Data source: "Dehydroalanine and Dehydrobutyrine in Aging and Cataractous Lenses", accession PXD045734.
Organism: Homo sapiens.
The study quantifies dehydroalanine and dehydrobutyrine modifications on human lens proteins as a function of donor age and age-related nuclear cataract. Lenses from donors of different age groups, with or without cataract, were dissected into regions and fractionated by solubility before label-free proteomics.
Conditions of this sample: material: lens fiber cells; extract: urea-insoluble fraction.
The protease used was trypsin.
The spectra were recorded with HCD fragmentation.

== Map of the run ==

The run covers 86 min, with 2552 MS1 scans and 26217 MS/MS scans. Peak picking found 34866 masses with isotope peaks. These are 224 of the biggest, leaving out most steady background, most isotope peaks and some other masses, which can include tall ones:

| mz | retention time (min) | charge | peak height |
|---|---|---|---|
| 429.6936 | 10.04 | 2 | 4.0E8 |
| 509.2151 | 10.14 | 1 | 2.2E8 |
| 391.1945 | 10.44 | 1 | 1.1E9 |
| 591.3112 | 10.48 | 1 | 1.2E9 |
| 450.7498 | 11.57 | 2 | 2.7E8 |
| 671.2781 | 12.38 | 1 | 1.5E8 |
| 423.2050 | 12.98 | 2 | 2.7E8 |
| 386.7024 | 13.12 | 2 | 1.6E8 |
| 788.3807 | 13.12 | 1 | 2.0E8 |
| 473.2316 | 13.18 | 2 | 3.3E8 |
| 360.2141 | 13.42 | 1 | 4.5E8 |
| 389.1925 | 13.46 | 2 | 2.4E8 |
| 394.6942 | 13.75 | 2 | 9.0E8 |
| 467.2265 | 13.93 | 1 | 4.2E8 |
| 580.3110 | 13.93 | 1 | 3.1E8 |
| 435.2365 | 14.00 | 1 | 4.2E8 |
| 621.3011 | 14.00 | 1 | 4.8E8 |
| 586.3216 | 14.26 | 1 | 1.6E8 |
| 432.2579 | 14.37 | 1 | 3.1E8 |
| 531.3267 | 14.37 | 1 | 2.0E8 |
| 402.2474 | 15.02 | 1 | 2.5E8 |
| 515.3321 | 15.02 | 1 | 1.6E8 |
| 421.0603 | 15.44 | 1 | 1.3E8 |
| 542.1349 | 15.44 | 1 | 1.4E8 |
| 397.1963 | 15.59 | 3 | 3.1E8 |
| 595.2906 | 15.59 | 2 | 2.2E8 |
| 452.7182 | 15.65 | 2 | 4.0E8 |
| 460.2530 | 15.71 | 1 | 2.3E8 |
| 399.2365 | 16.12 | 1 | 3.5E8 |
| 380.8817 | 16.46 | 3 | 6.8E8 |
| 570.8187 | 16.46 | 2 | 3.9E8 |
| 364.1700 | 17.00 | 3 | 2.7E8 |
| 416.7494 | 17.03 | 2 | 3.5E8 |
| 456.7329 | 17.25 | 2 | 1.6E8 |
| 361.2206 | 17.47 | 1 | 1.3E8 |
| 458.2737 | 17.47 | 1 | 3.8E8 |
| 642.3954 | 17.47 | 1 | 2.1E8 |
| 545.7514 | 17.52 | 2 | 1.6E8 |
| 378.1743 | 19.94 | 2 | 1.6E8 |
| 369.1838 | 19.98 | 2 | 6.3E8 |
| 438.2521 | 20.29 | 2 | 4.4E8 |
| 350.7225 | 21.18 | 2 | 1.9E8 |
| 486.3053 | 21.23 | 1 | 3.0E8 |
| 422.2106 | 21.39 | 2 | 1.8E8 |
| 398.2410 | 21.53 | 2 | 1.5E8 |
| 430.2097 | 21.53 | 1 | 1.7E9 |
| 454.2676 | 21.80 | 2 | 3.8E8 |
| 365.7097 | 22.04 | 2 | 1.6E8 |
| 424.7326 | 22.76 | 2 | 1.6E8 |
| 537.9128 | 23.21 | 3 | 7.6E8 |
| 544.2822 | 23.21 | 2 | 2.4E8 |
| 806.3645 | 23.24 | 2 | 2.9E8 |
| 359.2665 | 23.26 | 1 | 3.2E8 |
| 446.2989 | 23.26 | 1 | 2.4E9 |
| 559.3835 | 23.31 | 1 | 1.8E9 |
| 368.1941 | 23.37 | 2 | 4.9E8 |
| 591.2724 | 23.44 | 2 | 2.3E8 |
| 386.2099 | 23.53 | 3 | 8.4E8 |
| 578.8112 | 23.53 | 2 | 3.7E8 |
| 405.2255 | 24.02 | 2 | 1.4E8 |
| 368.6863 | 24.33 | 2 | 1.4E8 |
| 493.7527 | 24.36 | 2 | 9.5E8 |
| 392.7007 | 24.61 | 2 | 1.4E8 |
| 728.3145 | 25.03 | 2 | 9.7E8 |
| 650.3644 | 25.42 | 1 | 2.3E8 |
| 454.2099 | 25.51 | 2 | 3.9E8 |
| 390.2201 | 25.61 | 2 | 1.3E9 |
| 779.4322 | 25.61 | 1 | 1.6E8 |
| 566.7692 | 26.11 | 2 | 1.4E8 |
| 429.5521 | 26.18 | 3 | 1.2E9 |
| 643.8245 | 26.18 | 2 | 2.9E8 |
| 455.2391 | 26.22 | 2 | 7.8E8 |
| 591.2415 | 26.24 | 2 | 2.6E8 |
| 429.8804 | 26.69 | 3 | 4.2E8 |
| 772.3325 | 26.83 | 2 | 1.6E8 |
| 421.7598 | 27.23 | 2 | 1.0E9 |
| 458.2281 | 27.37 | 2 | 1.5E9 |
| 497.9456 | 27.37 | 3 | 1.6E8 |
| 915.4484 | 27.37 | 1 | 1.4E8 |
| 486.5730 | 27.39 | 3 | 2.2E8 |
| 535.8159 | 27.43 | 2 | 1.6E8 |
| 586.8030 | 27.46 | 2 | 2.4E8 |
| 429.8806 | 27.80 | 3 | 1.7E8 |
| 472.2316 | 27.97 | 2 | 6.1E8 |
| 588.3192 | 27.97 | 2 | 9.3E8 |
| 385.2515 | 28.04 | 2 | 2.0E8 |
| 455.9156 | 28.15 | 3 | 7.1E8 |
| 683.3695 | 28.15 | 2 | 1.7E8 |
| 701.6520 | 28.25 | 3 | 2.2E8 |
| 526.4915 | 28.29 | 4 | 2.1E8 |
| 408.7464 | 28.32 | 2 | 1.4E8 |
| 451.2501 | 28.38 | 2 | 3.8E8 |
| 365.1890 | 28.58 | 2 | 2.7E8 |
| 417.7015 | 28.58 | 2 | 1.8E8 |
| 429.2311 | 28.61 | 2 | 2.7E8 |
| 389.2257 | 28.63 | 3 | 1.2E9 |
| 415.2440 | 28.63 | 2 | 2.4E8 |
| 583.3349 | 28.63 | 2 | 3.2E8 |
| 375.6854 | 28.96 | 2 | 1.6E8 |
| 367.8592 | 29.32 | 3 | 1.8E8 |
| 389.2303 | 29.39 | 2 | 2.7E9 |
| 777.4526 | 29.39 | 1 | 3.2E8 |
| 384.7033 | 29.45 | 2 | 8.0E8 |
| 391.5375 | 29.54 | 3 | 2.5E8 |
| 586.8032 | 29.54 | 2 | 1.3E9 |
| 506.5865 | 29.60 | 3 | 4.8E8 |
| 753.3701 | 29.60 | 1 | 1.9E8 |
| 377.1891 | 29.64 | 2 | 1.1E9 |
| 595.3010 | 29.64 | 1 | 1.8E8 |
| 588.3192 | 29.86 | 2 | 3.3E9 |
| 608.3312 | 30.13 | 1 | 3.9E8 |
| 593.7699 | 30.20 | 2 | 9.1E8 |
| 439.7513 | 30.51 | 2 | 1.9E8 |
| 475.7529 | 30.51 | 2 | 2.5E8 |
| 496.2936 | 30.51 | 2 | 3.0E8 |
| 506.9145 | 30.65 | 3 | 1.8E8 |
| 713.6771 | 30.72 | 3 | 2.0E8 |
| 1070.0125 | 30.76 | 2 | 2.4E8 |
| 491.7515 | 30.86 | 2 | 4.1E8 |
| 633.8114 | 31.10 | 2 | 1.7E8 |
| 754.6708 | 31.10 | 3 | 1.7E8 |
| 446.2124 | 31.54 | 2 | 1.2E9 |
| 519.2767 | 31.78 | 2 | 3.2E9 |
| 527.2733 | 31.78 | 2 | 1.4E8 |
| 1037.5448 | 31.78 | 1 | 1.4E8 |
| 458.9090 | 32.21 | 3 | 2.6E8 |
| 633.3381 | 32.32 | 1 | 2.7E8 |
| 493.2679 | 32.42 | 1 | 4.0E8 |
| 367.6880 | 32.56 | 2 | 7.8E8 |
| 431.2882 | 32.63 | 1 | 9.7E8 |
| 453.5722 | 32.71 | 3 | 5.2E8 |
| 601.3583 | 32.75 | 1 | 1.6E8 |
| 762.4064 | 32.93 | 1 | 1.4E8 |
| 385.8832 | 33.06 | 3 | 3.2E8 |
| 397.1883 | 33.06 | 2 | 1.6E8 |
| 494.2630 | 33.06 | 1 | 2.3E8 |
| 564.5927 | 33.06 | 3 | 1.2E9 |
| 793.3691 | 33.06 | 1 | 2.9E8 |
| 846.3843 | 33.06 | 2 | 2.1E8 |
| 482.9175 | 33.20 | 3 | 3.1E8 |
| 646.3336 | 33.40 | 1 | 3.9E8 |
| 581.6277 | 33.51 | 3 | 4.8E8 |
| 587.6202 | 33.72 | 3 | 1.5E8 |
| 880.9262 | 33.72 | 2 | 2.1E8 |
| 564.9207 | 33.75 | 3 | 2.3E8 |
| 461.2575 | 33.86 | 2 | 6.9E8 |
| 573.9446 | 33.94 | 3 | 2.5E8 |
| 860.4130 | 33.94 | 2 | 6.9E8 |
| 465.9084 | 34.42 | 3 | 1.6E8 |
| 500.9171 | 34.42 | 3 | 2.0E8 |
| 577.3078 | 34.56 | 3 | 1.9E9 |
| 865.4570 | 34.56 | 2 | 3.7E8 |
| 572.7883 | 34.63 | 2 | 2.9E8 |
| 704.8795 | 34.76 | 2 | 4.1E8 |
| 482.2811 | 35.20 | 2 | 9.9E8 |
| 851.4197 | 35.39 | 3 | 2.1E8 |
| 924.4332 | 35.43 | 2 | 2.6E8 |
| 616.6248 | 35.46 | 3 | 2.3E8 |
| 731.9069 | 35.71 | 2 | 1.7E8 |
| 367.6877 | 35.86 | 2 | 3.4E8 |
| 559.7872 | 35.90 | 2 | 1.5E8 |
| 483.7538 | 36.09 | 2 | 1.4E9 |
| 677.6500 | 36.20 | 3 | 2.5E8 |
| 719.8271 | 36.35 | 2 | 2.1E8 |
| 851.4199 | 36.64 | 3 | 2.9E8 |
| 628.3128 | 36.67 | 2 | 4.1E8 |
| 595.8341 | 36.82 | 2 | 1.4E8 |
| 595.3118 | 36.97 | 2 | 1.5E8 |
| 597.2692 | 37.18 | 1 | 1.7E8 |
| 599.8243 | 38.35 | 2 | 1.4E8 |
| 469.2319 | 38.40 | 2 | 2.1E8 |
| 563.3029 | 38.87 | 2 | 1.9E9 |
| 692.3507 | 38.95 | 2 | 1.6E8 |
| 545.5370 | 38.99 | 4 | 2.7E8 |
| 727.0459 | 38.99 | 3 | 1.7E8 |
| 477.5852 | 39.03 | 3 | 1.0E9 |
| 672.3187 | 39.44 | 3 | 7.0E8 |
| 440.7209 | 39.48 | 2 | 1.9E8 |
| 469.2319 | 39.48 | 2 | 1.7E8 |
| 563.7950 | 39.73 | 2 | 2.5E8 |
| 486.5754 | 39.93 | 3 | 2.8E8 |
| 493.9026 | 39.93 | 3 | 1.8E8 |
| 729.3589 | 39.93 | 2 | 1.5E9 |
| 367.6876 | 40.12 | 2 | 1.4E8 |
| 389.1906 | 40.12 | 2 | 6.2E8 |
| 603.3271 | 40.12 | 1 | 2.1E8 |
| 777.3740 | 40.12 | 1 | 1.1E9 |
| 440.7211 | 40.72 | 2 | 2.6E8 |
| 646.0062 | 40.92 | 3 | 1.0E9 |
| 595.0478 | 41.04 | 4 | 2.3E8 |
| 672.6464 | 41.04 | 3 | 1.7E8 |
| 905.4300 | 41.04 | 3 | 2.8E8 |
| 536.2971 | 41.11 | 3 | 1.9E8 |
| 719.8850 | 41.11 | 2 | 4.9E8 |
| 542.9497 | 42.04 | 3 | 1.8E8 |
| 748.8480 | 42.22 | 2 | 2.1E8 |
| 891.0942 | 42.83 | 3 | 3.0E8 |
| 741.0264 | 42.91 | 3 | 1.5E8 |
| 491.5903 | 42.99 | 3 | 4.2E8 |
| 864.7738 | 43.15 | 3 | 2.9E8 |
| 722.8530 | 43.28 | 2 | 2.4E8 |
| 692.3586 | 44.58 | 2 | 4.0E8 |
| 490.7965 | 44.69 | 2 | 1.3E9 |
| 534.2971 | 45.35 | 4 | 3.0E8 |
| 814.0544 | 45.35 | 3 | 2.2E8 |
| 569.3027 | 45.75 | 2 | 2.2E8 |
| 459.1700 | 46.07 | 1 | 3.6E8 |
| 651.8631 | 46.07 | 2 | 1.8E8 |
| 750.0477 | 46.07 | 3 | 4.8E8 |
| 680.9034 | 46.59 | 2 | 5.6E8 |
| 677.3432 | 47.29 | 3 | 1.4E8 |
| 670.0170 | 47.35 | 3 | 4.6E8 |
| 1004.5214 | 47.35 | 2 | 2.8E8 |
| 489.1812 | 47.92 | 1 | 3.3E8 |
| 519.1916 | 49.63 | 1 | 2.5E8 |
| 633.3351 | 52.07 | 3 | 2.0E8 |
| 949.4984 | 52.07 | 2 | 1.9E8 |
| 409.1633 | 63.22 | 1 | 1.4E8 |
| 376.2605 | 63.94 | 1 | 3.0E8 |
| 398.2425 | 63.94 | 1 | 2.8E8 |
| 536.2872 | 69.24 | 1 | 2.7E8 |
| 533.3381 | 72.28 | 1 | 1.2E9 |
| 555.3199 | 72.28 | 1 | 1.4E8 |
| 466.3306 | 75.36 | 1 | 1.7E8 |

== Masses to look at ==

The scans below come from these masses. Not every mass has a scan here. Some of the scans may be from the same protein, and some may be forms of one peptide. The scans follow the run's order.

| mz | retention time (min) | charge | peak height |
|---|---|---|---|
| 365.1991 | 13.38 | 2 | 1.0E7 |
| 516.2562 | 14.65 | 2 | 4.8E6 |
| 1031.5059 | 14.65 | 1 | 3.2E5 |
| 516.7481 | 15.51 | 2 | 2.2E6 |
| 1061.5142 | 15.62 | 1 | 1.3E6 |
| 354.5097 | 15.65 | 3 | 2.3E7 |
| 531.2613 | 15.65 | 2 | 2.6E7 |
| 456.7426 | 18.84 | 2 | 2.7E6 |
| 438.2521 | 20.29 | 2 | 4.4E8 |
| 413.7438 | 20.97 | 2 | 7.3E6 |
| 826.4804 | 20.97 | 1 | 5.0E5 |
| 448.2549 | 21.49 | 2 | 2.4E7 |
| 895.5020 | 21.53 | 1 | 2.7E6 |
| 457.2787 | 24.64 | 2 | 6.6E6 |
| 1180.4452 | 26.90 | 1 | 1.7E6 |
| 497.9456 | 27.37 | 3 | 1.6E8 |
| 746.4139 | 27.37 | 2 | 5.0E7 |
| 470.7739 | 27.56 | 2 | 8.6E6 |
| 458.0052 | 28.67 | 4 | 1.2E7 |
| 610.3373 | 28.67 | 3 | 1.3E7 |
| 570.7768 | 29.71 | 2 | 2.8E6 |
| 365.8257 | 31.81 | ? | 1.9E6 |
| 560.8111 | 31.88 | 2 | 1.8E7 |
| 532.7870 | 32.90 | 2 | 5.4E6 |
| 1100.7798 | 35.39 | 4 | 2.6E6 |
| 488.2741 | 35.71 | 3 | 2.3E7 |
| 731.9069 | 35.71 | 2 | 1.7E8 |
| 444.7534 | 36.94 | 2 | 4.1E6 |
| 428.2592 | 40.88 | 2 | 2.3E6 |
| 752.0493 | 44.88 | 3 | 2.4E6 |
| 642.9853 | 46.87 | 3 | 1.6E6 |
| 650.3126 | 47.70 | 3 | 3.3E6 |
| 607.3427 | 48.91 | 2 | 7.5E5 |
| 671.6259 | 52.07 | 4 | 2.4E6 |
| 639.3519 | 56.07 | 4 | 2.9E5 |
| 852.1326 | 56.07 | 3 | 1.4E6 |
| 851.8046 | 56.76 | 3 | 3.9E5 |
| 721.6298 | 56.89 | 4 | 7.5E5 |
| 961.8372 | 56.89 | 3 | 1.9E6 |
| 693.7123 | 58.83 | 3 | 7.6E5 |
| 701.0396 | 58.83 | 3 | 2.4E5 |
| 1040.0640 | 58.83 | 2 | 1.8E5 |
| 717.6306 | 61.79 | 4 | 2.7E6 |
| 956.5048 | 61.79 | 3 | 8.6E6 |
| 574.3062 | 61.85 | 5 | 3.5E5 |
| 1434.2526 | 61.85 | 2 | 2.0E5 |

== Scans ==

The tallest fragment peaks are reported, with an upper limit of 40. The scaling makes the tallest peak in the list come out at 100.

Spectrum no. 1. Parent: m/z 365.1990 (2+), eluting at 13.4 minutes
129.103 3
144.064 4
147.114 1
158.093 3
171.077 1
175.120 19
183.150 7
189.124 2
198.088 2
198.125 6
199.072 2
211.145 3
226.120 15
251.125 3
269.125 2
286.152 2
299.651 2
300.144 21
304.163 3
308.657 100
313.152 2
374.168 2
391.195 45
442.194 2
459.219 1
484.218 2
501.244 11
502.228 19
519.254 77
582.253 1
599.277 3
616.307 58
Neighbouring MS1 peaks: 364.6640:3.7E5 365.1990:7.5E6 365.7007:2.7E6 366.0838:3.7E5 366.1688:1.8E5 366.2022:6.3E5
Marked peaks: [(175.120, "y1"), (391.195, "y3"), (519.254, "y5"), (616.307, "y6"), (308.657, "y6++"), (211.145, "b2"), (158.093, "y1-NH3"), (374.168, "y3-NH3"), (501.244, "y5-H2O"), (502.228, "y5-NH3"), (251.125, "y5-H2O++"), (599.277, "y6-NH3"), (299.651, "y6-H2O++"), (300.144, "y6-NH3++"), (183.150, "a2"), (226.120, "internal-PGA"), (442.194, "internal-PGATN[+0.9840]")]
Call: IPGATN[+0.9840]R (toss-up, 50%) or IPSAGER (toss-up, 45%)

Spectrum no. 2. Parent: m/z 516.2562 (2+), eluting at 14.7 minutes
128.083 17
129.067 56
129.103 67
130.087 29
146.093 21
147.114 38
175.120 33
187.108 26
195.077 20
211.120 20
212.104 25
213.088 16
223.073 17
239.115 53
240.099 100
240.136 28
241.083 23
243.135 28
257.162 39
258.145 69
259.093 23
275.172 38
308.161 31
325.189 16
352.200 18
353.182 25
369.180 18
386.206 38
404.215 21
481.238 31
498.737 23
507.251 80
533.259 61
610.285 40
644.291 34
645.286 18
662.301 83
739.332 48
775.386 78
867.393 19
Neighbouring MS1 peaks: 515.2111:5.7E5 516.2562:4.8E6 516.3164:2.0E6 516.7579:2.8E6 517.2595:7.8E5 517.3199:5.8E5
Marked peaks: [(147.114, "y1"), (275.172, "y2"), (404.215, "y3"), (533.259, "y4"), (662.301, "y5"), (775.386, "y6"), (129.103, "y1-H2O"), (130.087, "y1-NH3"), (257.162, "y2-H2O"), (258.145, "y2-NH3"), (386.206, "y3-H2O"), (644.291, "y5-H2O"), (239.115, "b2-H2O"), (240.099, "b2-NH3"), (352.200, "b3-H2O"), (353.182, "b3-NH3"), (481.238, "b4-H2O"), (610.285, "b5-H2O"), (739.332, "b6-H2O"), (867.393, "b7-H2O"), (507.251, "precursor-H2O++"), (241.083, "internal-EE-H2O"), (243.135, "internal-LE"), (259.093, "internal-EE")]
Call: QQLEEEQK (near certain, 99%)

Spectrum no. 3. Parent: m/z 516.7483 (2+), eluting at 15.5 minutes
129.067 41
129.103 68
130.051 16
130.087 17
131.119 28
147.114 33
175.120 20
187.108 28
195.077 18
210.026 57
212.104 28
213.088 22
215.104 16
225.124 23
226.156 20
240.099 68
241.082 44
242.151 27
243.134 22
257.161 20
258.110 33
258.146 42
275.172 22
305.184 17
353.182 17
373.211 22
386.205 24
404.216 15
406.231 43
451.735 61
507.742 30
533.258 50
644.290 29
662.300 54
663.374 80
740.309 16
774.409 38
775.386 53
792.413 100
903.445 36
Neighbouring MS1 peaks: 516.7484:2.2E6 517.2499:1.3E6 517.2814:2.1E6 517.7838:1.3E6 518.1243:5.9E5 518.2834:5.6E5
Compared with scan 2, the neutral mass is about 0.98 Da heavier. Recurring here: that scan's y1, y2, y3, y4, y5 and y6.
Marked peaks: [(147.114, "y1"), (275.172, "y2"), (404.216, "y3"), (533.258, "y4"), (662.300, "y5"), (775.386, "y6"), (903.445, "y7"), (258.110, "b2"), (129.103, "y1-H2O"), (130.087, "y1-NH3"), (257.161, "y2-H2O"), (258.146, "y2-NH3"), (386.205, "y3-H2O"), (644.290, "y5-H2O"), (240.099, "b2-H2O"), (241.082, "b2-NH3"), (353.182, "b3-H2O"), (740.309, "b6-H2O"), (507.742, "precursor-H2O++"), (225.124, "internal-LE-H2O"), (242.151, "internal-QL"), (243.134, "internal-LE")]
Call: Q[+0.9840]QLEEEQK (toss-up, 60%) or QQ[+0.9840]LEEEQK (long shot, 35%)

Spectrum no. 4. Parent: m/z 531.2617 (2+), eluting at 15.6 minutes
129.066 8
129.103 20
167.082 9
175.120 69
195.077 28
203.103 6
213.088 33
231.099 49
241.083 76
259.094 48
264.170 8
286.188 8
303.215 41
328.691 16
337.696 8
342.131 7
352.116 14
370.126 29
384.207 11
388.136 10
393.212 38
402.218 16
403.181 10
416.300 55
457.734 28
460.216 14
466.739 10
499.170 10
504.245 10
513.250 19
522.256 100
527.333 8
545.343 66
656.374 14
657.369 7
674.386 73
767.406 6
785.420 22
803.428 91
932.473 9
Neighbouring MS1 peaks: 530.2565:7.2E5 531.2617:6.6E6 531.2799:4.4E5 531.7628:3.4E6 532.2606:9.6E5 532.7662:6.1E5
Marked peaks: [(175.120, "y1"), (303.215, "y2"), (416.300, "y3"), (545.343, "y4"), (674.386, "y5"), (337.696, "y5++"), (803.428, "y6"), (402.218, "y6++"), (932.473, "y7"), (466.739, "y7++"), (259.094, "b2"), (388.136, "b3"), (286.188, "y2-NH3"), (527.333, "y4-H2O"), (264.170, "y4-H2O++"), (656.374, "y5-H2O"), (328.691, "y5-H2O++"), (785.420, "y6-H2O"), (393.212, "y6-H2O++"), (457.734, "y7-H2O++"), (241.083, "b2-H2O"), (370.126, "b3-H2O"), (499.170, "b4-H2O"), (231.099, "a2"), (522.256, "precursor-H2O++")]
Call: EEEEELKR (near certain, 99%)

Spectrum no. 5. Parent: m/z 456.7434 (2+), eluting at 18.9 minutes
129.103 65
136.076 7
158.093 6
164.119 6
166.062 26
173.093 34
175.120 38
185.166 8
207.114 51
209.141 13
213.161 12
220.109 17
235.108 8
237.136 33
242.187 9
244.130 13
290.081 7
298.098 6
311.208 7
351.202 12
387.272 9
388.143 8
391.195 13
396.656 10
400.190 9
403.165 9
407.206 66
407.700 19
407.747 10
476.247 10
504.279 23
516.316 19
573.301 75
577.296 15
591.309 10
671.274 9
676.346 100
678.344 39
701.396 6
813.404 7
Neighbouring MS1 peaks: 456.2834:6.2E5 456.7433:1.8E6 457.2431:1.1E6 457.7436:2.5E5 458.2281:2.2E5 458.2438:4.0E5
Marked peaks: [(175.120, "y1"), (387.272, "y3"), (516.316, "y4"), (676.346, "y5"), (813.404, "y6"), (407.206, "y6++"), (237.136, "b2"), (158.093, "y1-NH3"), (209.141, "a2"), (403.165, "internal-C[+57.0215]Q[+0.9840]L")]
Call: VHC[+57.0215]Q[+0.9840]LVR (near certain, 99%)

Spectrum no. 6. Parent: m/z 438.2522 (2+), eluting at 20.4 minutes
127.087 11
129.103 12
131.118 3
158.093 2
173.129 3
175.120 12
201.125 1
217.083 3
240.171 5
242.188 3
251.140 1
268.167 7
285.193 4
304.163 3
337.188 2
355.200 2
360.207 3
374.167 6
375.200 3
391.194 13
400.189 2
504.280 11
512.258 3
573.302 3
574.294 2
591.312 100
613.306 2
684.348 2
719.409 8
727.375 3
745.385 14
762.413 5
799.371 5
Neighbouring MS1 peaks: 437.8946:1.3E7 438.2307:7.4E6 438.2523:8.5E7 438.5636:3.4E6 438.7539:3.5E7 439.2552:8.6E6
Marked peaks: [(175.120, "y1"), (304.163, "y2"), (391.194, "y3"), (504.280, "y4"), (591.312, "y5"), (719.409, "y6"), (360.207, "y6++"), (285.193, "b2"), (158.093, "y1-NH3"), (374.167, "y3-NH3"), (573.302, "y5-H2O"), (268.167, "b2-NH3"), (355.200, "b3-NH3"), (129.103, "a1"), (173.129, "internal-SI-CO"), (201.125, "internal-SI"), (217.083, "internal-SE")]
Call: [+43.0058]-LKSISER (toss-up, 50%) or LK[+43.0058]SISER (toss-up, 40%)

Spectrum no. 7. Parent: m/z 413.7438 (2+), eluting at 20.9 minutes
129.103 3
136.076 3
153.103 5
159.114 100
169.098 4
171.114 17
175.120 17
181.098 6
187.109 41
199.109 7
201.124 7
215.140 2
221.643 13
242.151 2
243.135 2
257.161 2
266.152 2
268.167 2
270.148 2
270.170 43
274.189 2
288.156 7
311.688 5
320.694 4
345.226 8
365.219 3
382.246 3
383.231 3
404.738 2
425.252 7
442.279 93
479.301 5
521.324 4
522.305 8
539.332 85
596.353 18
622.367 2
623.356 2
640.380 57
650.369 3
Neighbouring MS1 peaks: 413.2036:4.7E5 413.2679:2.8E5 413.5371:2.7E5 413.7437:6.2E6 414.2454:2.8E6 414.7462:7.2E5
Marked peaks: [(175.120, "y1"), (274.189, "y2"), (345.226, "y3"), (442.279, "y4"), (221.643, "y4++"), (539.332, "y5"), (270.170, "y5++"), (640.380, "y6"), (320.694, "y6++"), (187.109, "b2"), (288.156, "b3"), (257.161, "y2-NH3"), (425.252, "y4-NH3"), (522.305, "y5-NH3"), (622.367, "y6-H2O"), (623.356, "y6-NH3"), (311.688, "y6-H2O++"), (169.098, "b2-H2O"), (270.148, "b3-H2O"), (159.114, "a2"), (404.738, "precursor-H2O++"), (171.114, "internal-AV"), (181.098, "internal-TP-H2O"), (199.109, "internal-TP"), (201.124, "internal-VT"), (266.152, "internal-PPA"), (268.167, "internal-PAV"), (365.219, "internal-PPAV")]
Call: SVTPPAVR (near certain, 99%)

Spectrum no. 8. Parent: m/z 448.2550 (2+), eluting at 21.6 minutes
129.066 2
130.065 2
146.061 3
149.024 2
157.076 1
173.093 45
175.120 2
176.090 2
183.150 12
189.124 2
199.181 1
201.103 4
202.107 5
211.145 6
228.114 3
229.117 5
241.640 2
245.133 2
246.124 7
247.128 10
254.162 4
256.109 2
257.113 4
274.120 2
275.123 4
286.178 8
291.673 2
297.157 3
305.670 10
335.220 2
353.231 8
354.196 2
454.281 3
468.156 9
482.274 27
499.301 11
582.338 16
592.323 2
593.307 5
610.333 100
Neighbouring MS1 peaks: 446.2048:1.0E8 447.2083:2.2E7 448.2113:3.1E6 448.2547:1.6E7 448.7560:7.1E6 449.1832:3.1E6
Marked peaks: [(189.124, "y2"), (286.178, "y3"), (254.162, "b2"), (353.231, "b3"), (482.274, "b4"), (241.640, "b4++"), (610.333, "b5"), (305.670, "b5++"), (354.196, "b6++"), (335.220, "b3-H2O"), (592.323, "b5-H2O"), (593.307, "b5-NH3"), (297.157, "b5-NH3++"), (454.281, "a4"), (582.338, "a5"), (183.150, "internal-PL-CO"), (211.145, "internal-PL"), (229.117, "internal-VE")]
Call: RPVEQPLG (very likely, 95%)

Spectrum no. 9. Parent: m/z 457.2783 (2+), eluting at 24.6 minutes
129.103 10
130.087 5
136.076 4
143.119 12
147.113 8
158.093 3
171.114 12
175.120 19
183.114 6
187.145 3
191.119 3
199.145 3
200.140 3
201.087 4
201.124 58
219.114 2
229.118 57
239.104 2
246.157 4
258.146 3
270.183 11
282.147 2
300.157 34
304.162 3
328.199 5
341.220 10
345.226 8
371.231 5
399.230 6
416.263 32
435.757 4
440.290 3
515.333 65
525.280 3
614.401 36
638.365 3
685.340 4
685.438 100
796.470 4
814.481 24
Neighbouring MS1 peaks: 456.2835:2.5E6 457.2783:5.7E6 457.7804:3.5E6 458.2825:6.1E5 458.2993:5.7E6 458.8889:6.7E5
Marked peaks: [(175.120, "y1"), (246.157, "y2"), (345.226, "y3"), (416.263, "y4"), (515.333, "y5"), (614.401, "y6"), (685.438, "y7"), (814.481, "y8"), (229.118, "b2"), (300.157, "b3"), (158.093, "y1-NH3"), (328.199, "y3-NH3"), (282.147, "b3-H2O"), (201.124, "a2"), (143.119, "internal-AV-CO"), (171.114, "internal-AV"), (199.145, "internal-VV"), (201.087, "internal-Q[+0.9840]A"), (270.183, "internal-AVV"), (341.220, "internal-AVVA")]
Call: VQ[+0.9840]AVVAVAR (near certain, 99%)

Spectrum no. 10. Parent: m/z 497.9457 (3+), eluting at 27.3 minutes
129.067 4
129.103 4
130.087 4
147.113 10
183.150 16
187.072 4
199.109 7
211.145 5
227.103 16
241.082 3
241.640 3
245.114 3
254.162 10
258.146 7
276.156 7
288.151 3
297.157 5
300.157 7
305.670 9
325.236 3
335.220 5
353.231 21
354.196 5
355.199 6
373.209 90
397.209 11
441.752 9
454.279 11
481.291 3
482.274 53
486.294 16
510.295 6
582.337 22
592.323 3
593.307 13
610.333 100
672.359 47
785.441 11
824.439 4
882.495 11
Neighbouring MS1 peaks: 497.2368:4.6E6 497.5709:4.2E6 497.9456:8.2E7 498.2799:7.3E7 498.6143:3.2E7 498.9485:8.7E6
Against scan 8, this peptide measures about 596.32 Da heavier. The peaks in common include that scan's b2, b3, b4, b4++, b5, b5++ and b6++. Shifted by that mass: scan 8's y2 to 785.441 (y7 here), y3 to 882.495 (y8 here).
Marked peaks: [(147.113, "y1"), (276.156, "y2"), (373.209, "y3"), (486.294, "y4"), (672.359, "y6"), (785.441, "y7"), (882.495, "y8"), (441.752, "y8++"), (254.162, "b2"), (353.231, "b3"), (482.274, "b4"), (241.640, "b4++"), (610.333, "b5"), (305.670, "b5++"), (354.196, "b6++"), (129.103, "y1-H2O"), (130.087, "y1-NH3"), (258.146, "y2-H2O"), (355.199, "y3-H2O"), (335.220, "b3-H2O"), (592.323, "b5-H2O"), (593.307, "b5-NH3"), (297.157, "b5-NH3++"), (325.236, "a3"), (454.279, "a4"), (582.337, "a5"), (183.150, "internal-PL-CO"), (187.072, "internal-GE"), (199.109, "internal-PE-CO"), (211.145, "internal-PL"), (227.103, "internal-PE"), (300.157, "internal-LGE"), (397.209, "internal-PLGE"), (510.295, "internal-PLGEI")]
Call: RPVEQPLGEIPEK (near certain, 99%)

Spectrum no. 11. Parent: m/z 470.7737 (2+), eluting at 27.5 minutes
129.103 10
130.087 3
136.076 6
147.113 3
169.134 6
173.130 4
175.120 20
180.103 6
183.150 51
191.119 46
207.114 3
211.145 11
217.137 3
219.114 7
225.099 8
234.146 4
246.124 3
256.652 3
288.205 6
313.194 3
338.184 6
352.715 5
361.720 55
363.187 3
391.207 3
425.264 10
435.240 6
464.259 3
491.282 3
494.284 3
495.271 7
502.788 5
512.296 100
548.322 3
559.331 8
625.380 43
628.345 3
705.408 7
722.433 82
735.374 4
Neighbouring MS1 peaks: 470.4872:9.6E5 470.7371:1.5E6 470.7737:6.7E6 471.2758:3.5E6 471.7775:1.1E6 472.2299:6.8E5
Marked peaks: [(175.120, "y1"), (288.205, "y2"), (425.264, "y3"), (512.296, "y4"), (256.652, "y4++"), (625.380, "y5"), (313.194, "y5++"), (722.433, "y6"), (361.720, "y6++"), (219.114, "b2"), (494.284, "y4-H2O"), (495.271, "y4-NH3"), (705.408, "y6-NH3"), (352.715, "y6-H2O++"), (191.119, "a2"), (183.150, "internal-PI-CO"), (211.145, "internal-PI"), (225.099, "internal-SH"), (338.184, "internal-ISH"), (435.240, "internal-PISH"), (548.322, "internal-PISHI")]
Call: AFPISHIR (near certain, 99%)

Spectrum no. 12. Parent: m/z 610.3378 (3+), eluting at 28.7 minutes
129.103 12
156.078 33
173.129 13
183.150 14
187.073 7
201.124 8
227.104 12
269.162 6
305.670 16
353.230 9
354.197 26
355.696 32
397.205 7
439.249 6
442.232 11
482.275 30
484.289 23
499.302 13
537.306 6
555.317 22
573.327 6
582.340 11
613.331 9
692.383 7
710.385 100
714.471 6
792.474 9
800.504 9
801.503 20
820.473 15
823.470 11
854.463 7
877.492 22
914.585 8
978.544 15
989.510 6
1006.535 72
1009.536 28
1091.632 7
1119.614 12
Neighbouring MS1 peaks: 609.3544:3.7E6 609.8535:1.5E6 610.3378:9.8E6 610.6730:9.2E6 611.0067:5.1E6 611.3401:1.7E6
Against scan 10, the neutral mass is about 337.18 Da heavier. Shared peaks include scan 10's b3, b4, b5++ and b6++. Shifted by that mass: that scan's y1 to 484.289 (y4 here), y2 to 613.331 (y5 here), y3 to 710.385 (y6 here), y4 to 823.470 (y7 here), y6 to 1009.536 (y9 here).
Marked peaks: [(156.078, "y1"), (269.162, "y2"), (484.289, "y4"), (613.331, "y5"), (710.385, "y6"), (355.696, "y6++"), (823.470, "y7"), (1009.536, "y9"), (353.230, "b3"), (482.275, "b4"), (305.670, "b5++"), (354.197, "b6++"), (820.473, "b7"), (877.492, "b8"), (439.249, "b8++"), (1006.535, "b9"), (1119.614, "b10"), (989.510, "b9-NH3"), (792.474, "a7"), (978.544, "a9"), (1091.632, "a10"), (173.129, "internal-SL-CO"), (187.073, "internal-GE"), (201.124, "internal-SL"), (227.104, "internal-PE"), (442.232, "internal-PEKS"), (555.317, "internal-PEKSL")]
Call: RPVEQPLGEIPEKSLH (near certain, 99%)

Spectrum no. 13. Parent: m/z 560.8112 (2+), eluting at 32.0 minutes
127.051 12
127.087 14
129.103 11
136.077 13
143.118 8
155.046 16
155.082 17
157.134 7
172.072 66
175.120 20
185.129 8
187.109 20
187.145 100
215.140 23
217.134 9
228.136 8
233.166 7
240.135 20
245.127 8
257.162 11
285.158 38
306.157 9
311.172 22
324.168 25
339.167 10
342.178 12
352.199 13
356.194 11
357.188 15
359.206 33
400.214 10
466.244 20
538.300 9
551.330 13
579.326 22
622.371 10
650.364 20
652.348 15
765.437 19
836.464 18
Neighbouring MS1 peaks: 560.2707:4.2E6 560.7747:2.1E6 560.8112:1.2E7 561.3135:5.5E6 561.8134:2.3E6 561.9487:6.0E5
Marked peaks: [(187.109, "y2"), (324.168, "y3"), (538.300, "y5"), (652.348, "y6"), (765.437, "y7"), (836.464, "y8"), (172.072, "b2"), (285.158, "b3"), (356.194, "b4"), (306.157, "y3-H2O"), (155.046, "b2-NH3"), (339.167, "b4-NH3"), (257.162, "a3"), (352.199, "internal-TLH"), (466.244, "internal-NTLH")]
Call: GNLALNTLHPA (near certain, 99%)

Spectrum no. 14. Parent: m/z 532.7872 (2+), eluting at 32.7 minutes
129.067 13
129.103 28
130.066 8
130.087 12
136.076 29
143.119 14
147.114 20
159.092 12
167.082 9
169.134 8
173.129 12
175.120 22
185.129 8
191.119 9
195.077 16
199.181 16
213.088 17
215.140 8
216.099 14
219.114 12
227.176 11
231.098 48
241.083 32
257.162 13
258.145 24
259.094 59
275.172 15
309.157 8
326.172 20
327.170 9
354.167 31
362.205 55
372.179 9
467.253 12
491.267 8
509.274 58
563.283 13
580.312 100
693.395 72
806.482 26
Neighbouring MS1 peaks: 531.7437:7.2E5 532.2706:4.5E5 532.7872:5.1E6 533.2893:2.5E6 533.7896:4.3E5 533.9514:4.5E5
Marked peaks: [(147.114, "y1"), (275.172, "y2"), (362.205, "y3"), (509.274, "y4"), (580.312, "y5"), (693.395, "y6"), (806.482, "y7"), (259.094, "b2"), (372.179, "b3"), (129.103, "y1-H2O"), (130.087, "y1-NH3"), (257.162, "y2-H2O"), (258.145, "y2-NH3"), (491.267, "y4-H2O"), (563.283, "y5-NH3"), (241.083, "b2-H2O"), (354.167, "b3-H2O"), (467.253, "b4-H2O"), (231.098, "a2"), (185.129, "internal-LA"), (191.119, "internal-AF-CO"), (199.181, "internal-IL-CO"), (216.099, "internal-SQ"), (219.114, "internal-AF"), (227.176, "internal-IL")]
Call: EQ[+0.9840]ILAFSQK (near certain, 98%)

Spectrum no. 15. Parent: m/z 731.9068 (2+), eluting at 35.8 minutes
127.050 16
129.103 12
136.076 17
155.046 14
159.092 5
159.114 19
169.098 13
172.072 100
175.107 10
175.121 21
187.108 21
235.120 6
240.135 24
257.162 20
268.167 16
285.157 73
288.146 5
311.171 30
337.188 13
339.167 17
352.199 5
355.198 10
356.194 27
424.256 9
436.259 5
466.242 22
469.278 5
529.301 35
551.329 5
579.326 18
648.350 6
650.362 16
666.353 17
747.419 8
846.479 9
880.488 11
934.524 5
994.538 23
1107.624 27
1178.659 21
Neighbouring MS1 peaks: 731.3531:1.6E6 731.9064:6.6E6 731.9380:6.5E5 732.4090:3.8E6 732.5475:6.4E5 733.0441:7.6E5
Against scan 13, this peptide measures about 342.19 Da heavier. Recurring here: that scan's b2, b3 and b4. Moved by the same mass: scan 13's y2 to 529.301 (y6 here), y3 to 666.353 (y7 here), y5 to 880.488 (y9 here), y6 to 994.538 (y10 here), y7 to 1107.624 (y11 here).
Marked peaks: [(175.107, "y2"), (529.301, "y6"), (666.353, "y7"), (880.488, "y9"), (994.538, "y10"), (1107.624, "y11"), (1178.659, "y12"), (172.072, "b2"), (285.157, "b3"), (356.194, "b4"), (469.278, "b5"), (934.524, "b9"), (648.350, "y7-H2O"), (155.046, "b2-NH3"), (339.167, "b4-NH3"), (257.162, "a3"), (159.114, "internal-VS-CO"), (169.098, "internal-PA"), (187.108, "internal-VS"), (235.120, "internal-HP"), (268.167, "internal-PAV"), (352.199, "internal-TLH"), (355.198, "internal-PAVS"), (466.242, "internal-NTLH")]
Call: GNLALNTLHPAVSVG (near certain, 99%)

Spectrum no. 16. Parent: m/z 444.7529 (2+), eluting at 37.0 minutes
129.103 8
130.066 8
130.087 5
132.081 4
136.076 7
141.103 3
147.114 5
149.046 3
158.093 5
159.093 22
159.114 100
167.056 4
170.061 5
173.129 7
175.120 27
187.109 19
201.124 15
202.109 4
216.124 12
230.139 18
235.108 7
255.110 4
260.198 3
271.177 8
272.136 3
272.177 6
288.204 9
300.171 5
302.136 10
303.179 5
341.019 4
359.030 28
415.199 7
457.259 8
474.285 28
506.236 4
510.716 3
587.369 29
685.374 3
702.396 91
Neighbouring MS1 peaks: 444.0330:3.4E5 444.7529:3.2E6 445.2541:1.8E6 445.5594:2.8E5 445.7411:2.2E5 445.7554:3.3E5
Marked peaks: [(175.120, "y1"), (288.204, "y2"), (474.285, "y3"), (587.369, "y4"), (702.396, "y5"), (187.109, "b2"), (302.136, "b3"), (158.093, "y1-NH3"), (271.177, "y2-NH3"), (457.259, "y3-NH3"), (685.374, "y5-NH3"), (159.114, "a2"), (272.177, "internal-IW-CO"), (300.171, "internal-IW"), (415.199, "internal-DIW"), (159.093, "Imm-W")]
Call: SVDIWLR (near certain, 99%)

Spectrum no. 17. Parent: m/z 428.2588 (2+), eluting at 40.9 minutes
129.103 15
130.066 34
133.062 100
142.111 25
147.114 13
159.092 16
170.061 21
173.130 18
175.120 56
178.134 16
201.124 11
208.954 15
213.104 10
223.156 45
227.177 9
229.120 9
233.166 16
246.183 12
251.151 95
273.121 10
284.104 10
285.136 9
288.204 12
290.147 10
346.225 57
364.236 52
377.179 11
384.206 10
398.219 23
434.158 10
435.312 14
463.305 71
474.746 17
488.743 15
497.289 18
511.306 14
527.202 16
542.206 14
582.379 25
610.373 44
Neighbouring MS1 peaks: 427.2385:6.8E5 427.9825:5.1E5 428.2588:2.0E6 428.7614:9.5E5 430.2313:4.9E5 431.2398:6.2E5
Marked peaks: [(133.062, "y1"), (251.151, "b2"), (364.236, "b3"), (463.305, "b4"), (610.373, "b5"), (229.120, "y2-NH3"), (346.225, "b3-H2O"), (223.156, "a2"), (435.312, "a4"), (582.379, "a5"), (227.177, "internal-LL")]
Call: HLLVFIN (near certain, 98%)

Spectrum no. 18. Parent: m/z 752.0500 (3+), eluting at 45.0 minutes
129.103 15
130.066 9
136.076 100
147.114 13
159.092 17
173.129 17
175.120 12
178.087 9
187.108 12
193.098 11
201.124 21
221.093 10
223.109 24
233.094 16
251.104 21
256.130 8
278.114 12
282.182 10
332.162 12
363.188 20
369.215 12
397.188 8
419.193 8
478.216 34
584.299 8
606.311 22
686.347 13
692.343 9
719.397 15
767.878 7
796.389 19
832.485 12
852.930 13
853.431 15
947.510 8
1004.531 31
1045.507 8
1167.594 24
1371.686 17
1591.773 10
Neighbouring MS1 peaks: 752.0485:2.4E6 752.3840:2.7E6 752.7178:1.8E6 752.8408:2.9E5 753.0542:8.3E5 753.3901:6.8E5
Marked peaks: [(147.114, "y1"), (363.188, "y3"), (478.216, "y4"), (606.311, "y5"), (719.397, "y6"), (832.485, "y7"), (947.510, "y8"), (1004.531, "y9"), (1167.594, "y10"), (584.299, "y10++"), (1371.686, "y12"), (686.347, "y12++"), (767.878, "y13++"), (1591.773, "y14"), (796.389, "y14++"), (852.930, "y15++"), (251.104, "b2"), (129.103, "y1-H2O"), (233.094, "b2-H2O"), (332.162, "b3-H2O"), (419.193, "b4-H2O"), (1045.507, "b19-H2O++"), (223.109, "a2"), (173.129, "internal-SL-CO"), (187.108, "internal-SV"), (193.098, "internal-GY-CO"), (201.124, "internal-SL"), (221.093, "internal-GY"), (278.114, "internal-GYG"), (136.076, "Imm-Y"), (853.431, "y15++ M+1")]
Call: YSVSLLGYGFYGDIIKDSEK (near certain, 99%)

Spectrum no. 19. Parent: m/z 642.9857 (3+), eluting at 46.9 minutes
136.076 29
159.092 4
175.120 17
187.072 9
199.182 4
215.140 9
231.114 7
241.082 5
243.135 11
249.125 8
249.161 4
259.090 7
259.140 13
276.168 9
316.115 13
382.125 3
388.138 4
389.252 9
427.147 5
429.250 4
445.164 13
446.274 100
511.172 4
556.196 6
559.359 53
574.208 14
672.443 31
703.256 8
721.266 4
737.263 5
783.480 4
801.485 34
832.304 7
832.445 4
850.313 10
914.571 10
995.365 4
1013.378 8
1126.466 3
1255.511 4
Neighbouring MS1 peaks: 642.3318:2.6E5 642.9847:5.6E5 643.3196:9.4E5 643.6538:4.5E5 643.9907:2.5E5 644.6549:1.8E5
Marked peaks: [(175.120, "y1"), (276.168, "y2"), (389.252, "y3"), (446.274, "y4"), (559.359, "y5"), (672.443, "y6"), (801.485, "y7"), (914.571, "y8"), (721.266, "b6"), (850.313, "b7"), (1013.378, "b8"), (1126.466, "b9"), (1255.511, "b10"), (259.140, "y2-NH3"), (429.250, "y4-NH3"), (783.480, "y7-H2O"), (703.256, "b6-H2O"), (832.304, "b7-H2O"), (995.365, "b8-H2O"), (249.125, "a2"), (187.072, "internal-EG"), (215.140, "internal-IT"), (243.135, "internal-LE"), (316.115, "internal-EGE"), (388.138, "internal-EEE"), (136.076, "Imm-Y")]
Call: EFEGEEEYLEILGITR (near certain, 98%)

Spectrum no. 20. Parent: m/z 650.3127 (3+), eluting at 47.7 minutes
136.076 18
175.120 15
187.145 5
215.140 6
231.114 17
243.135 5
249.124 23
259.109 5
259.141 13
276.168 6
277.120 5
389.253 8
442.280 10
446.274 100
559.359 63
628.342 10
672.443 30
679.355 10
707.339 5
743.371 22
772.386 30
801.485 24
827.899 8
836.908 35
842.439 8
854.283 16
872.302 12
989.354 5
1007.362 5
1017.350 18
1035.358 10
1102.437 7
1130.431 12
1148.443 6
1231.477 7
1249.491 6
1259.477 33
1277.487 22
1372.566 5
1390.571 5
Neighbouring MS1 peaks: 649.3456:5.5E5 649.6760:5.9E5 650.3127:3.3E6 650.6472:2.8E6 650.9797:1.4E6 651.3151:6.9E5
Against scan 19, the neutral mass is about 21.98 Da heavier. Shared peaks include that scan's y1, y2, y3, y4, y5, y6 and y7. Shifted by that mass: scan 19's b7 to 872.302, b8 to 1035.358, b9 to 1148.443, b10 to 1277.487.
Marked peaks: [(175.120, "y1"), (276.168, "y2"), (389.253, "y3"), (446.274, "y4"), (559.359, "y5"), (672.443, "y6"), (801.485, "y7"), (679.355, "y11++"), (772.386, "y13++"), (836.908, "y14++"), (277.120, "b2"), (872.302, "b7"), (1035.358, "b8"), (1148.443, "b9"), (1277.487, "b10"), (1390.571, "b11"), (259.141, "y2-NH3"), (827.899, "y14-H2O++"), (259.109, "b2-H2O"), (854.283, "b7-H2O"), (1017.350, "b8-H2O"), (1130.431, "b9-H2O"), (1259.477, "b10-H2O"), (1372.566, "b11-H2O"), (249.124, "a2"), (1007.362, "a8"), (1249.491, "a10"), (187.145, "internal-IT-CO"), (215.140, "internal-IT"), (243.135, "internal-LE"), (136.076, "Imm-Y")]
Call: EFEGEEEYLEILGITR, carrying a sodium ion in place of a proton (+21.982 Da) at an undetermined site (very likely, 90%)

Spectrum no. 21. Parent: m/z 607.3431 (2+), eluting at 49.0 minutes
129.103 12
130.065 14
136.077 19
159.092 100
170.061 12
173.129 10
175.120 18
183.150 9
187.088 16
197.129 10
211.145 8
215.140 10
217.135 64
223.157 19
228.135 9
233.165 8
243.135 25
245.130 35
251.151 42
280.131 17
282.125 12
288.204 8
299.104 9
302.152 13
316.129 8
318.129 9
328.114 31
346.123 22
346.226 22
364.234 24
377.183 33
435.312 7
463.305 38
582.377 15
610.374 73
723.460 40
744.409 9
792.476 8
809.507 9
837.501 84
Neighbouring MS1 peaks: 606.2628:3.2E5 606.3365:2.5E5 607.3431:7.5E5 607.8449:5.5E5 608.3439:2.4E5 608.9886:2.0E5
Against scan 17, this peptide measures about 358.17 Da heavier. Recurring here: that scan's b2, b3, b4 and b5.
Marked peaks: [(280.131, "y3"), (377.183, "y4"), (251.151, "b2"), (364.234, "b3"), (463.305, "b4"), (610.374, "b5"), (723.460, "b6"), (837.501, "b7"), (346.226, "b3-H2O"), (223.157, "a2"), (435.312, "a4"), (582.377, "a5"), (809.507, "a7"), (217.135, "internal-PF-CO"), (228.135, "internal-IN"), (245.130, "internal-PF"), (302.152, "internal-PFG")]
Call: HLLVFINPFGG (near certain, 99%)

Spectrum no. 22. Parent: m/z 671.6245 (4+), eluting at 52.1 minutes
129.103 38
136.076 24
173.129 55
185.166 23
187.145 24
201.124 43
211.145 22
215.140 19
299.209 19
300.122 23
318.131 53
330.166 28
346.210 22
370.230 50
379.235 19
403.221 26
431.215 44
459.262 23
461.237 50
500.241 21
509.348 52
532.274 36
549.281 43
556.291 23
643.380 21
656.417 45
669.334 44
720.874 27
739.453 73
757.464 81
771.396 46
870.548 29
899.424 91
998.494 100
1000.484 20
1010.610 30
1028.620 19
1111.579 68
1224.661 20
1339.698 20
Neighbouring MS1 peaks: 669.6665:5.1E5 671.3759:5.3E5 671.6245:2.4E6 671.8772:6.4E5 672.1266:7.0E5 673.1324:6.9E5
Marked peaks: [(346.210, "y3"), (461.237, "y4"), (532.274, "y5"), (669.334, "y6"), (899.424, "y8"), (998.494, "y9"), (1111.579, "y10"), (556.291, "y10++"), (1224.661, "y11"), (1339.698, "y12"), (720.874, "y13++"), (771.396, "y14++"), (299.209, "b3"), (509.348, "b5"), (656.417, "b6"), (757.464, "b7"), (379.235, "b7++"), (870.548, "b8"), (1028.620, "b10"), (129.103, "y1-H2O"), (201.124, "y2-NH3"), (211.145, "b2-NH3"), (739.453, "b7-H2O"), (370.230, "b7-H2O++"), (1010.610, "b10-H2O"), (187.145, "internal-TL-CO"), (215.140, "internal-TL"), (300.122, "internal-TTD-H2O"), (318.131, "internal-TTD"), (330.166, "internal-TDI"), (403.221, "internal-SITT"), (431.215, "internal-ITTD"), (459.262, "internal-PLFT"), (643.380, "internal-PLFTLA")]
Call: KVAPLFTLASITTDIIVTEHAN[+0.9840]QAK via the M+1 peak (very likely, 85%) or anything else (long shot, 15%)

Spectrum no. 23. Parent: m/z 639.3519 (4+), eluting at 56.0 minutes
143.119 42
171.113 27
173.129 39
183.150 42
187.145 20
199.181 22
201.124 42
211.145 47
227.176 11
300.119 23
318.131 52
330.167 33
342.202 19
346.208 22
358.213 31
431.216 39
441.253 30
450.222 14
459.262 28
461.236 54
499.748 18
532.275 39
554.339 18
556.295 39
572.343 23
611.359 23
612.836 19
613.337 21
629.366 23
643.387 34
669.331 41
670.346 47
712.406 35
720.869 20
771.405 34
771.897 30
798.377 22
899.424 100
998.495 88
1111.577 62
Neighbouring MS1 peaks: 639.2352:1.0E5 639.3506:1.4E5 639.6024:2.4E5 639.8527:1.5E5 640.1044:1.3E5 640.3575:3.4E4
Marked peaks: [(346.208, "y3"), (461.236, "y4"), (532.275, "y5"), (669.331, "y6"), (798.377, "y7"), (899.424, "y8"), (450.222, "y8++"), (998.495, "y9"), (499.748, "y9++"), (1111.577, "y10"), (556.295, "y10++"), (612.836, "y11++"), (670.346, "y12++"), (720.869, "y13++"), (771.405, "y14++"), (171.113, "b2"), (629.366, "b6"), (201.124, "y2-NH3"), (611.359, "b6-H2O"), (143.119, "a2"), (183.150, "internal-PL-CO"), (199.181, "internal-II-CO"), (211.145, "internal-PL"), (227.176, "internal-II"), (300.119, "internal-TTD-H2O"), (318.131, "internal-TTD"), (330.167, "internal-TDI"), (342.202, "internal-DII"), (358.213, "internal-PLF"), (431.216, "internal-ITTD"), (459.262, "internal-PLFT"), (572.343, "internal-PLFTL"), (643.387, "internal-PLFTLA"), (613.337, "y11++ M+1")]
Call: VAPLFTLASITTDIIVTEHAN[+0.9840]QAK (very likely, 90%) or VAPLFTLASITTDIIVTEHANQ[+0.9840]AK (long shot, 5%)

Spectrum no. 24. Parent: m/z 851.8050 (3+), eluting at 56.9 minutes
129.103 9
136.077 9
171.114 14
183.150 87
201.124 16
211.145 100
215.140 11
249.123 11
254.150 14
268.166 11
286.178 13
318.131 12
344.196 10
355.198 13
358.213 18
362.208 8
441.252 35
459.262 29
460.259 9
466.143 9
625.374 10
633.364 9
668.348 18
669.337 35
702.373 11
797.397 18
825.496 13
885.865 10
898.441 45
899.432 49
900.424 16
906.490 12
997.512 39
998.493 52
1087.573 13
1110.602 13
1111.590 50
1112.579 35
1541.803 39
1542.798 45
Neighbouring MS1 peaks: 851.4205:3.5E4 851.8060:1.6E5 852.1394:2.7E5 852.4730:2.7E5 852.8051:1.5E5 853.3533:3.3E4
Relative to scan 23, the neutral mass is about 0.99 Da lighter. Shared peaks include scan 23's b2. Shifted by that mass: scan 23's y4 to 460.259, y6 to 668.348, y7 to 797.397, y8 to 898.441, y9 to 997.512.
Marked peaks: [(460.259, "y4"), (668.348, "y6"), (797.397, "y7"), (898.441, "y8"), (997.512, "y9"), (1110.602, "y10"), (906.490, "y17++"), (171.114, "b2"), (268.166, "b3"), (129.103, "y1-H2O"), (201.124, "y2-NH3"), (286.178, "internal-TLA"), (318.131, "internal-TTD"), (358.213, "internal-PLF"), (362.208, "internal-LFT"), (459.262, "internal-PLFT")]
Call: VAPLFTLASITTDIIVTEHANQAK (very likely, 90%)

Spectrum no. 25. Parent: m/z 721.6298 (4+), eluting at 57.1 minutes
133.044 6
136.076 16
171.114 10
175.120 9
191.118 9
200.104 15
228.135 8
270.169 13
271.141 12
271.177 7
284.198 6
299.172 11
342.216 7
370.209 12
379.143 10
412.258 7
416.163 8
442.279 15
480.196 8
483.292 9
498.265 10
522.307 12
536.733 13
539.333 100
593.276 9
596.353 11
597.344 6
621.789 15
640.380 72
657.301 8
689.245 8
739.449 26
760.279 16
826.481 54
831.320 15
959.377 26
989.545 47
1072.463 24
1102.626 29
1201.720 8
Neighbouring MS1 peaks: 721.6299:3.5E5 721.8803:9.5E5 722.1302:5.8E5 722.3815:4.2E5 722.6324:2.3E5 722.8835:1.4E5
Compared with scan 7, this peptide measures about 2057.02 Da heavier. Shared peaks include that scan's y1, y4, y5, y5++ and y6.
Marked peaks: [(175.120, "y1"), (442.279, "y4"), (539.333, "y5"), (270.169, "y5++"), (640.380, "y6"), (739.449, "y7"), (826.481, "y8"), (989.545, "y9"), (1102.626, "y10"), (379.143, "b3"), (689.245, "b5"), (760.279, "b6"), (831.320, "b7"), (959.377, "b8"), (1072.463, "b9"), (522.307, "y5-NH3"), (191.118, "a2"), (171.114, "internal-LG"), (200.104, "internal-AQ"), (228.135, "internal-GAV"), (271.141, "internal-AAQ"), (284.198, "internal-LLG"), (299.172, "internal-GAVA"), (412.258, "internal-QLLG"), (133.044, "Imm-C(cam)"), (136.076, "Imm-Y")]
Call: AFC[+57.0215]YM[+15.9949]AAQLLGAVAGAAVLYSVTPPAVR (near certain, 99%)

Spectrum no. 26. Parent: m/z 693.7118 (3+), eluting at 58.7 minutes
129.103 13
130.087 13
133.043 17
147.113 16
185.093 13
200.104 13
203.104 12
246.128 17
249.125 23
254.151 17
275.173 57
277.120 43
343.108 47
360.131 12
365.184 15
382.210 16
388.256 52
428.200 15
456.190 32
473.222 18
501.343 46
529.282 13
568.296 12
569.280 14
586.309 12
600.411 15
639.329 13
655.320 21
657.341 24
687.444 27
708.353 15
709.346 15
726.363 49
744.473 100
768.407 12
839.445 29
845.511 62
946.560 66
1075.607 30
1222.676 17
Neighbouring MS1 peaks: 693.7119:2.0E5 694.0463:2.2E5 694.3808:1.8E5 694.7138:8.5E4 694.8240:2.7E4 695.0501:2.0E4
Marked peaks: [(147.113, "y1"), (275.173, "y3"), (388.256, "y4"), (501.343, "y5"), (600.411, "y6"), (687.444, "y7"), (744.473, "y8"), (845.511, "y9"), (946.560, "y10"), (1075.607, "y11"), (1222.676, "y12"), (200.104, "b2"), (360.131, "b3"), (473.222, "b4"), (586.309, "b5"), (657.341, "b6"), (129.103, "y1-H2O"), (130.087, "y1-NH3"), (343.108, "b3-NH3"), (456.190, "b4-NH3"), (568.296, "b5-H2O"), (569.280, "b5-NH3"), (639.329, "b6-H2O"), (726.363, "b7-H2O"), (839.445, "b8-H2O"), (185.093, "internal-TT-H2O"), (203.104, "internal-TT"), (249.125, "internal-FE-CO"), (277.120, "internal-FE"), (133.043, "Imm-C(cam)")]
Call: QAC[+57.0215]ILASIFETTGSVLLGAK (near certain, 99%)

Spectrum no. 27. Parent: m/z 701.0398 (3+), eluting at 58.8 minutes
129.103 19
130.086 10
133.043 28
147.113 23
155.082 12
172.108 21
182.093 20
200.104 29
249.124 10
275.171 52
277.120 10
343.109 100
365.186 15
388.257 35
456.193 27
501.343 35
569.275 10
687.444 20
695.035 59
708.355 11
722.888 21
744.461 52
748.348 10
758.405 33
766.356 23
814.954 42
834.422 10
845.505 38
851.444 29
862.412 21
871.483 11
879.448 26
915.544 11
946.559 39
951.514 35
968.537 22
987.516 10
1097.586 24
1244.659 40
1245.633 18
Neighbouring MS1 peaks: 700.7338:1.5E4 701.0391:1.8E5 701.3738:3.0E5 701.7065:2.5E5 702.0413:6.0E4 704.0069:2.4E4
Relative to scan 26, the neutral mass is about 21.98 Da heavier. Recurring here: scan 26's y1, y3, y4, y5, y7, y8, y9 and y10. Moved by the same mass: that scan's y11 to 1097.586, y12 to 1244.659.
Marked peaks: [(147.113, "y1"), (275.171, "y3"), (388.257, "y4"), (501.343, "y5"), (687.444, "y7"), (744.461, "y8"), (845.505, "y9"), (946.559, "y10"), (1097.586, "y11"), (1244.659, "y12"), (722.888, "y14++"), (758.405, "y15++"), (814.954, "y16++"), (871.483, "y17++"), (951.514, "y18++"), (200.104, "b2"), (129.103, "y1-H2O"), (130.086, "y1-NH3"), (182.093, "b2-H2O"), (343.109, "b3-NH3"), (456.193, "b4-NH3"), (569.275, "b5-NH3"), (987.516, "b9-NH3"), (172.108, "a2"), (695.035, "precursor-H2O+++"), (133.043, "Imm-C(cam)")]
Call: QAC[+57.0215]ILASIFETTGSVLLGAK plus a sodium ion in place of a proton (+21.982 Da), site not determined (very likely, 90%)

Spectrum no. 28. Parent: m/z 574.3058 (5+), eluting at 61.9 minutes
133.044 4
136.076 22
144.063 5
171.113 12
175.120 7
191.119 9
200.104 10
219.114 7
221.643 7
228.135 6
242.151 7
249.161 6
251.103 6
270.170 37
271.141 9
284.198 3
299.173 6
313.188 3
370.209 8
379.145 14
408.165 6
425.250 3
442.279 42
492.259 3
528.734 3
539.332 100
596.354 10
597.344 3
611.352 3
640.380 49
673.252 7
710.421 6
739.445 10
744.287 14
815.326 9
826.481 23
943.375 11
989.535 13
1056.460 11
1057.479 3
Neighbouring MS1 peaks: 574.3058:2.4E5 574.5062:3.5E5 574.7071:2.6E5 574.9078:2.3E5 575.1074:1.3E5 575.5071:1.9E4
Against scan 25, the neutral mass is about 16.00 Da lighter. The peaks in common include that scan's b3, y1, y4, y5, y5++, y6, y7 and y8. Moved by the same mass: scan 25's b5 to 673.252, b6 to 744.287, b7 to 815.326, b8 to 943.375, b9 to 1056.460.
Marked peaks: [(175.120, "y1"), (442.279, "y4"), (221.643, "y4++"), (539.332, "y5"), (270.170, "y5++"), (640.380, "y6"), (739.445, "y7"), (826.481, "y8"), (219.114, "b2"), (379.145, "b3"), (673.252, "b5"), (744.287, "b6"), (815.326, "b7"), (943.375, "b8"), (1056.460, "b9"), (425.250, "y4-NH3"), (191.119, "a2"), (171.113, "internal-LG"), (200.104, "internal-AQ"), (228.135, "internal-GAV"), (242.151, "internal-QL"), (251.103, "internal-YS"), (271.141, "internal-AAQ"), (284.198, "internal-LLG"), (299.173, "internal-GAVA"), (313.188, "internal-AQL"), (133.044, "Imm-C(cam)"), (136.076, "Imm-Y")]
Call: AFC[+57.0215]YMAAQLLGAVAGAAVLYSVTPPAVR (near certain, 99%)

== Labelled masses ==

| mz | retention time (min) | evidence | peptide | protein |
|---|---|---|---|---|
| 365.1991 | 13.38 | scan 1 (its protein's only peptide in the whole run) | IPGATN[+0.9840]R (only a guess) | SERPINC1 of Bos taurus, a contaminant, if the peptide is right (rests on one peptide) |
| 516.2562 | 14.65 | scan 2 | QQLEEEQK | CERK |
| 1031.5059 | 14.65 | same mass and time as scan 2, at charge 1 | QQLEEEQK | CERK |
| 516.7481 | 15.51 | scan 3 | Q[+0.9840]QLEEEQK (site uncertain) | CERK |
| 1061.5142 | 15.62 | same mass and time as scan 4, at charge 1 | EEEEELKR | BARGIN (or a close relative) |
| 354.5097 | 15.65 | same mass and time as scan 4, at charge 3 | EEEEELKR | BARGIN (or a close relative) |
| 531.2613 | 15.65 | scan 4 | EEEEELKR | BARGIN (or a close relative) |
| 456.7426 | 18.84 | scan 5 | VHC[+57.0215]Q[+0.9840]LVR | CERK |
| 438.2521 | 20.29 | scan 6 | [+43.0058]-LKSISER (site uncertain) | MIP |
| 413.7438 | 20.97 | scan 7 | SVTPPAVR | MIP |
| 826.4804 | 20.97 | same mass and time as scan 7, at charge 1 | SVTPPAVR | MIP |
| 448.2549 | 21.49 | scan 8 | RPVEQPLG | GJA8 |
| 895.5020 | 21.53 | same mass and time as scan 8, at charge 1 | RPVEQPLG | GJA8 |
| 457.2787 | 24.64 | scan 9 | VQ[+0.9840]AVVAVAR | SPTBN1 |
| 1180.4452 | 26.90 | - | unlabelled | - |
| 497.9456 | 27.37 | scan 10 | RPVEQPLGEIPEK | GJA8 |
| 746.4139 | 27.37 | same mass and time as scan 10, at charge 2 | RPVEQPLGEIPEK | GJA8 |
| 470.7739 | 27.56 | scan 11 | AFPISHIR | GJA8 (or a close relative) |
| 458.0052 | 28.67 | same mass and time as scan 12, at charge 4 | RPVEQPLGEIPEKSLH | GJA8 |
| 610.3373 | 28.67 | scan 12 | RPVEQPLGEIPEKSLH | GJA8 |
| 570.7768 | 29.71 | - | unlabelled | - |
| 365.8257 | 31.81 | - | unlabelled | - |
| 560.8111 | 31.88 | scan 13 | GNLALNTLHPA | MIP |
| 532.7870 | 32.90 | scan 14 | EQ[+0.9840]ILAFSQK | CA4 |
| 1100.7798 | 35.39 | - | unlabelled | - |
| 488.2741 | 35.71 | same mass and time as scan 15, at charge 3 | GNLALNTLHPAVSVG | MIP |
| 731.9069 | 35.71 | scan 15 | GNLALNTLHPAVSVG | MIP |
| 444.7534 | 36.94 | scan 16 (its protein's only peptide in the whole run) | SVDIWLR | PVR (rests on one peptide) |
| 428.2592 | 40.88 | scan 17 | HLLVFIN | CERK |
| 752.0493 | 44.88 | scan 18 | YSVSLLGYGFYGDIIKDSEK | CERK |
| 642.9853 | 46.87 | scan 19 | EFEGEEEYLEILGITR | LSAMP |
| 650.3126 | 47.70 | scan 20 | EFEGEEEYLEILGITR plus a sodium ion in place of a proton (+21.982 Da), site not determined | LSAMP |
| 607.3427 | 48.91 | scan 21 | HLLVFINPFGG | CERK |
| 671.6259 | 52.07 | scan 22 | KVAPLFTLASITTDIIVTEHAN[+0.9840]QAK via the M+1 peak | CERK |
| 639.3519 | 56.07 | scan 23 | VAPLFTLASITTDIIVTEHAN[+0.9840]QAK (site uncertain) | CERK |
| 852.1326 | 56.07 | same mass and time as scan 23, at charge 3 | VAPLFTLASITTDIIVTEHAN[+0.9840]QAK (site uncertain) | CERK |
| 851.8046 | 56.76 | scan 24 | VAPLFTLASITTDIIVTEHANQAK | CERK |
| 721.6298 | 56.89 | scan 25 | AFC[+57.0215]YM[+15.9949]AAQLLGAVAGAAVLYSVTPPAVR | MIP |
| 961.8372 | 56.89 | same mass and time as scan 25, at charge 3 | AFC[+57.0215]YM[+15.9949]AAQLLGAVAGAAVLYSVTPPAVR | MIP |
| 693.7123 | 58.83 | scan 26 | QAC[+57.0215]ILASIFETTGSVLLGAK | SLC20A2 |
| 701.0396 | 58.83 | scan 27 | QAC[+57.0215]ILASIFETTGSVLLGAK + a sodium ion in place of a proton (+21.982 Da) (site open) | SLC20A2 |
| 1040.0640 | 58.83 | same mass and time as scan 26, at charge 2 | QAC[+57.0215]ILASIFETTGSVLLGAK | SLC20A2 |
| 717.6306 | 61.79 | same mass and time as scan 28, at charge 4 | AFC[+57.0215]YMAAQLLGAVAGAAVLYSVTPPAVR | MIP |
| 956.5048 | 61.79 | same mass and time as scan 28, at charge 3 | AFC[+57.0215]YMAAQLLGAVAGAAVLYSVTPPAVR | MIP |
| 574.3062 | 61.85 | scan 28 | AFC[+57.0215]YMAAQLLGAVAGAAVLYSVTPPAVR | MIP |
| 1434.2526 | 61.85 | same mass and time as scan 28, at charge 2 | AFC[+57.0215]YMAAQLLGAVAGAAVLYSVTPPAVR | MIP |

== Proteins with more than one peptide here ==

- Scans 2, 3, 5, 17, 18, 21, 22, 23 and 24: 7 peptides of Ceramide kinase (CERK, Q8TCT0). These scans cover residues 132-142, 153-177, 283-302, 359-366 and 515-521 of its 537 residues.
- Scans 6, 7, 13, 15, 25 and 28: 5 peptides of Lens fiber major intrinsic protein (MIP, P30301). These scans cover residues 86-128 and 227-233 of its 263 residues.
- Scans 8, 10, 11 and 12: 4 peptides of Gap junction alpha-8 protein (GJA8, P48165). These scans cover residues 69-76 and 238-253 of its 433 residues. 1 of the peptides could also come from a close relative.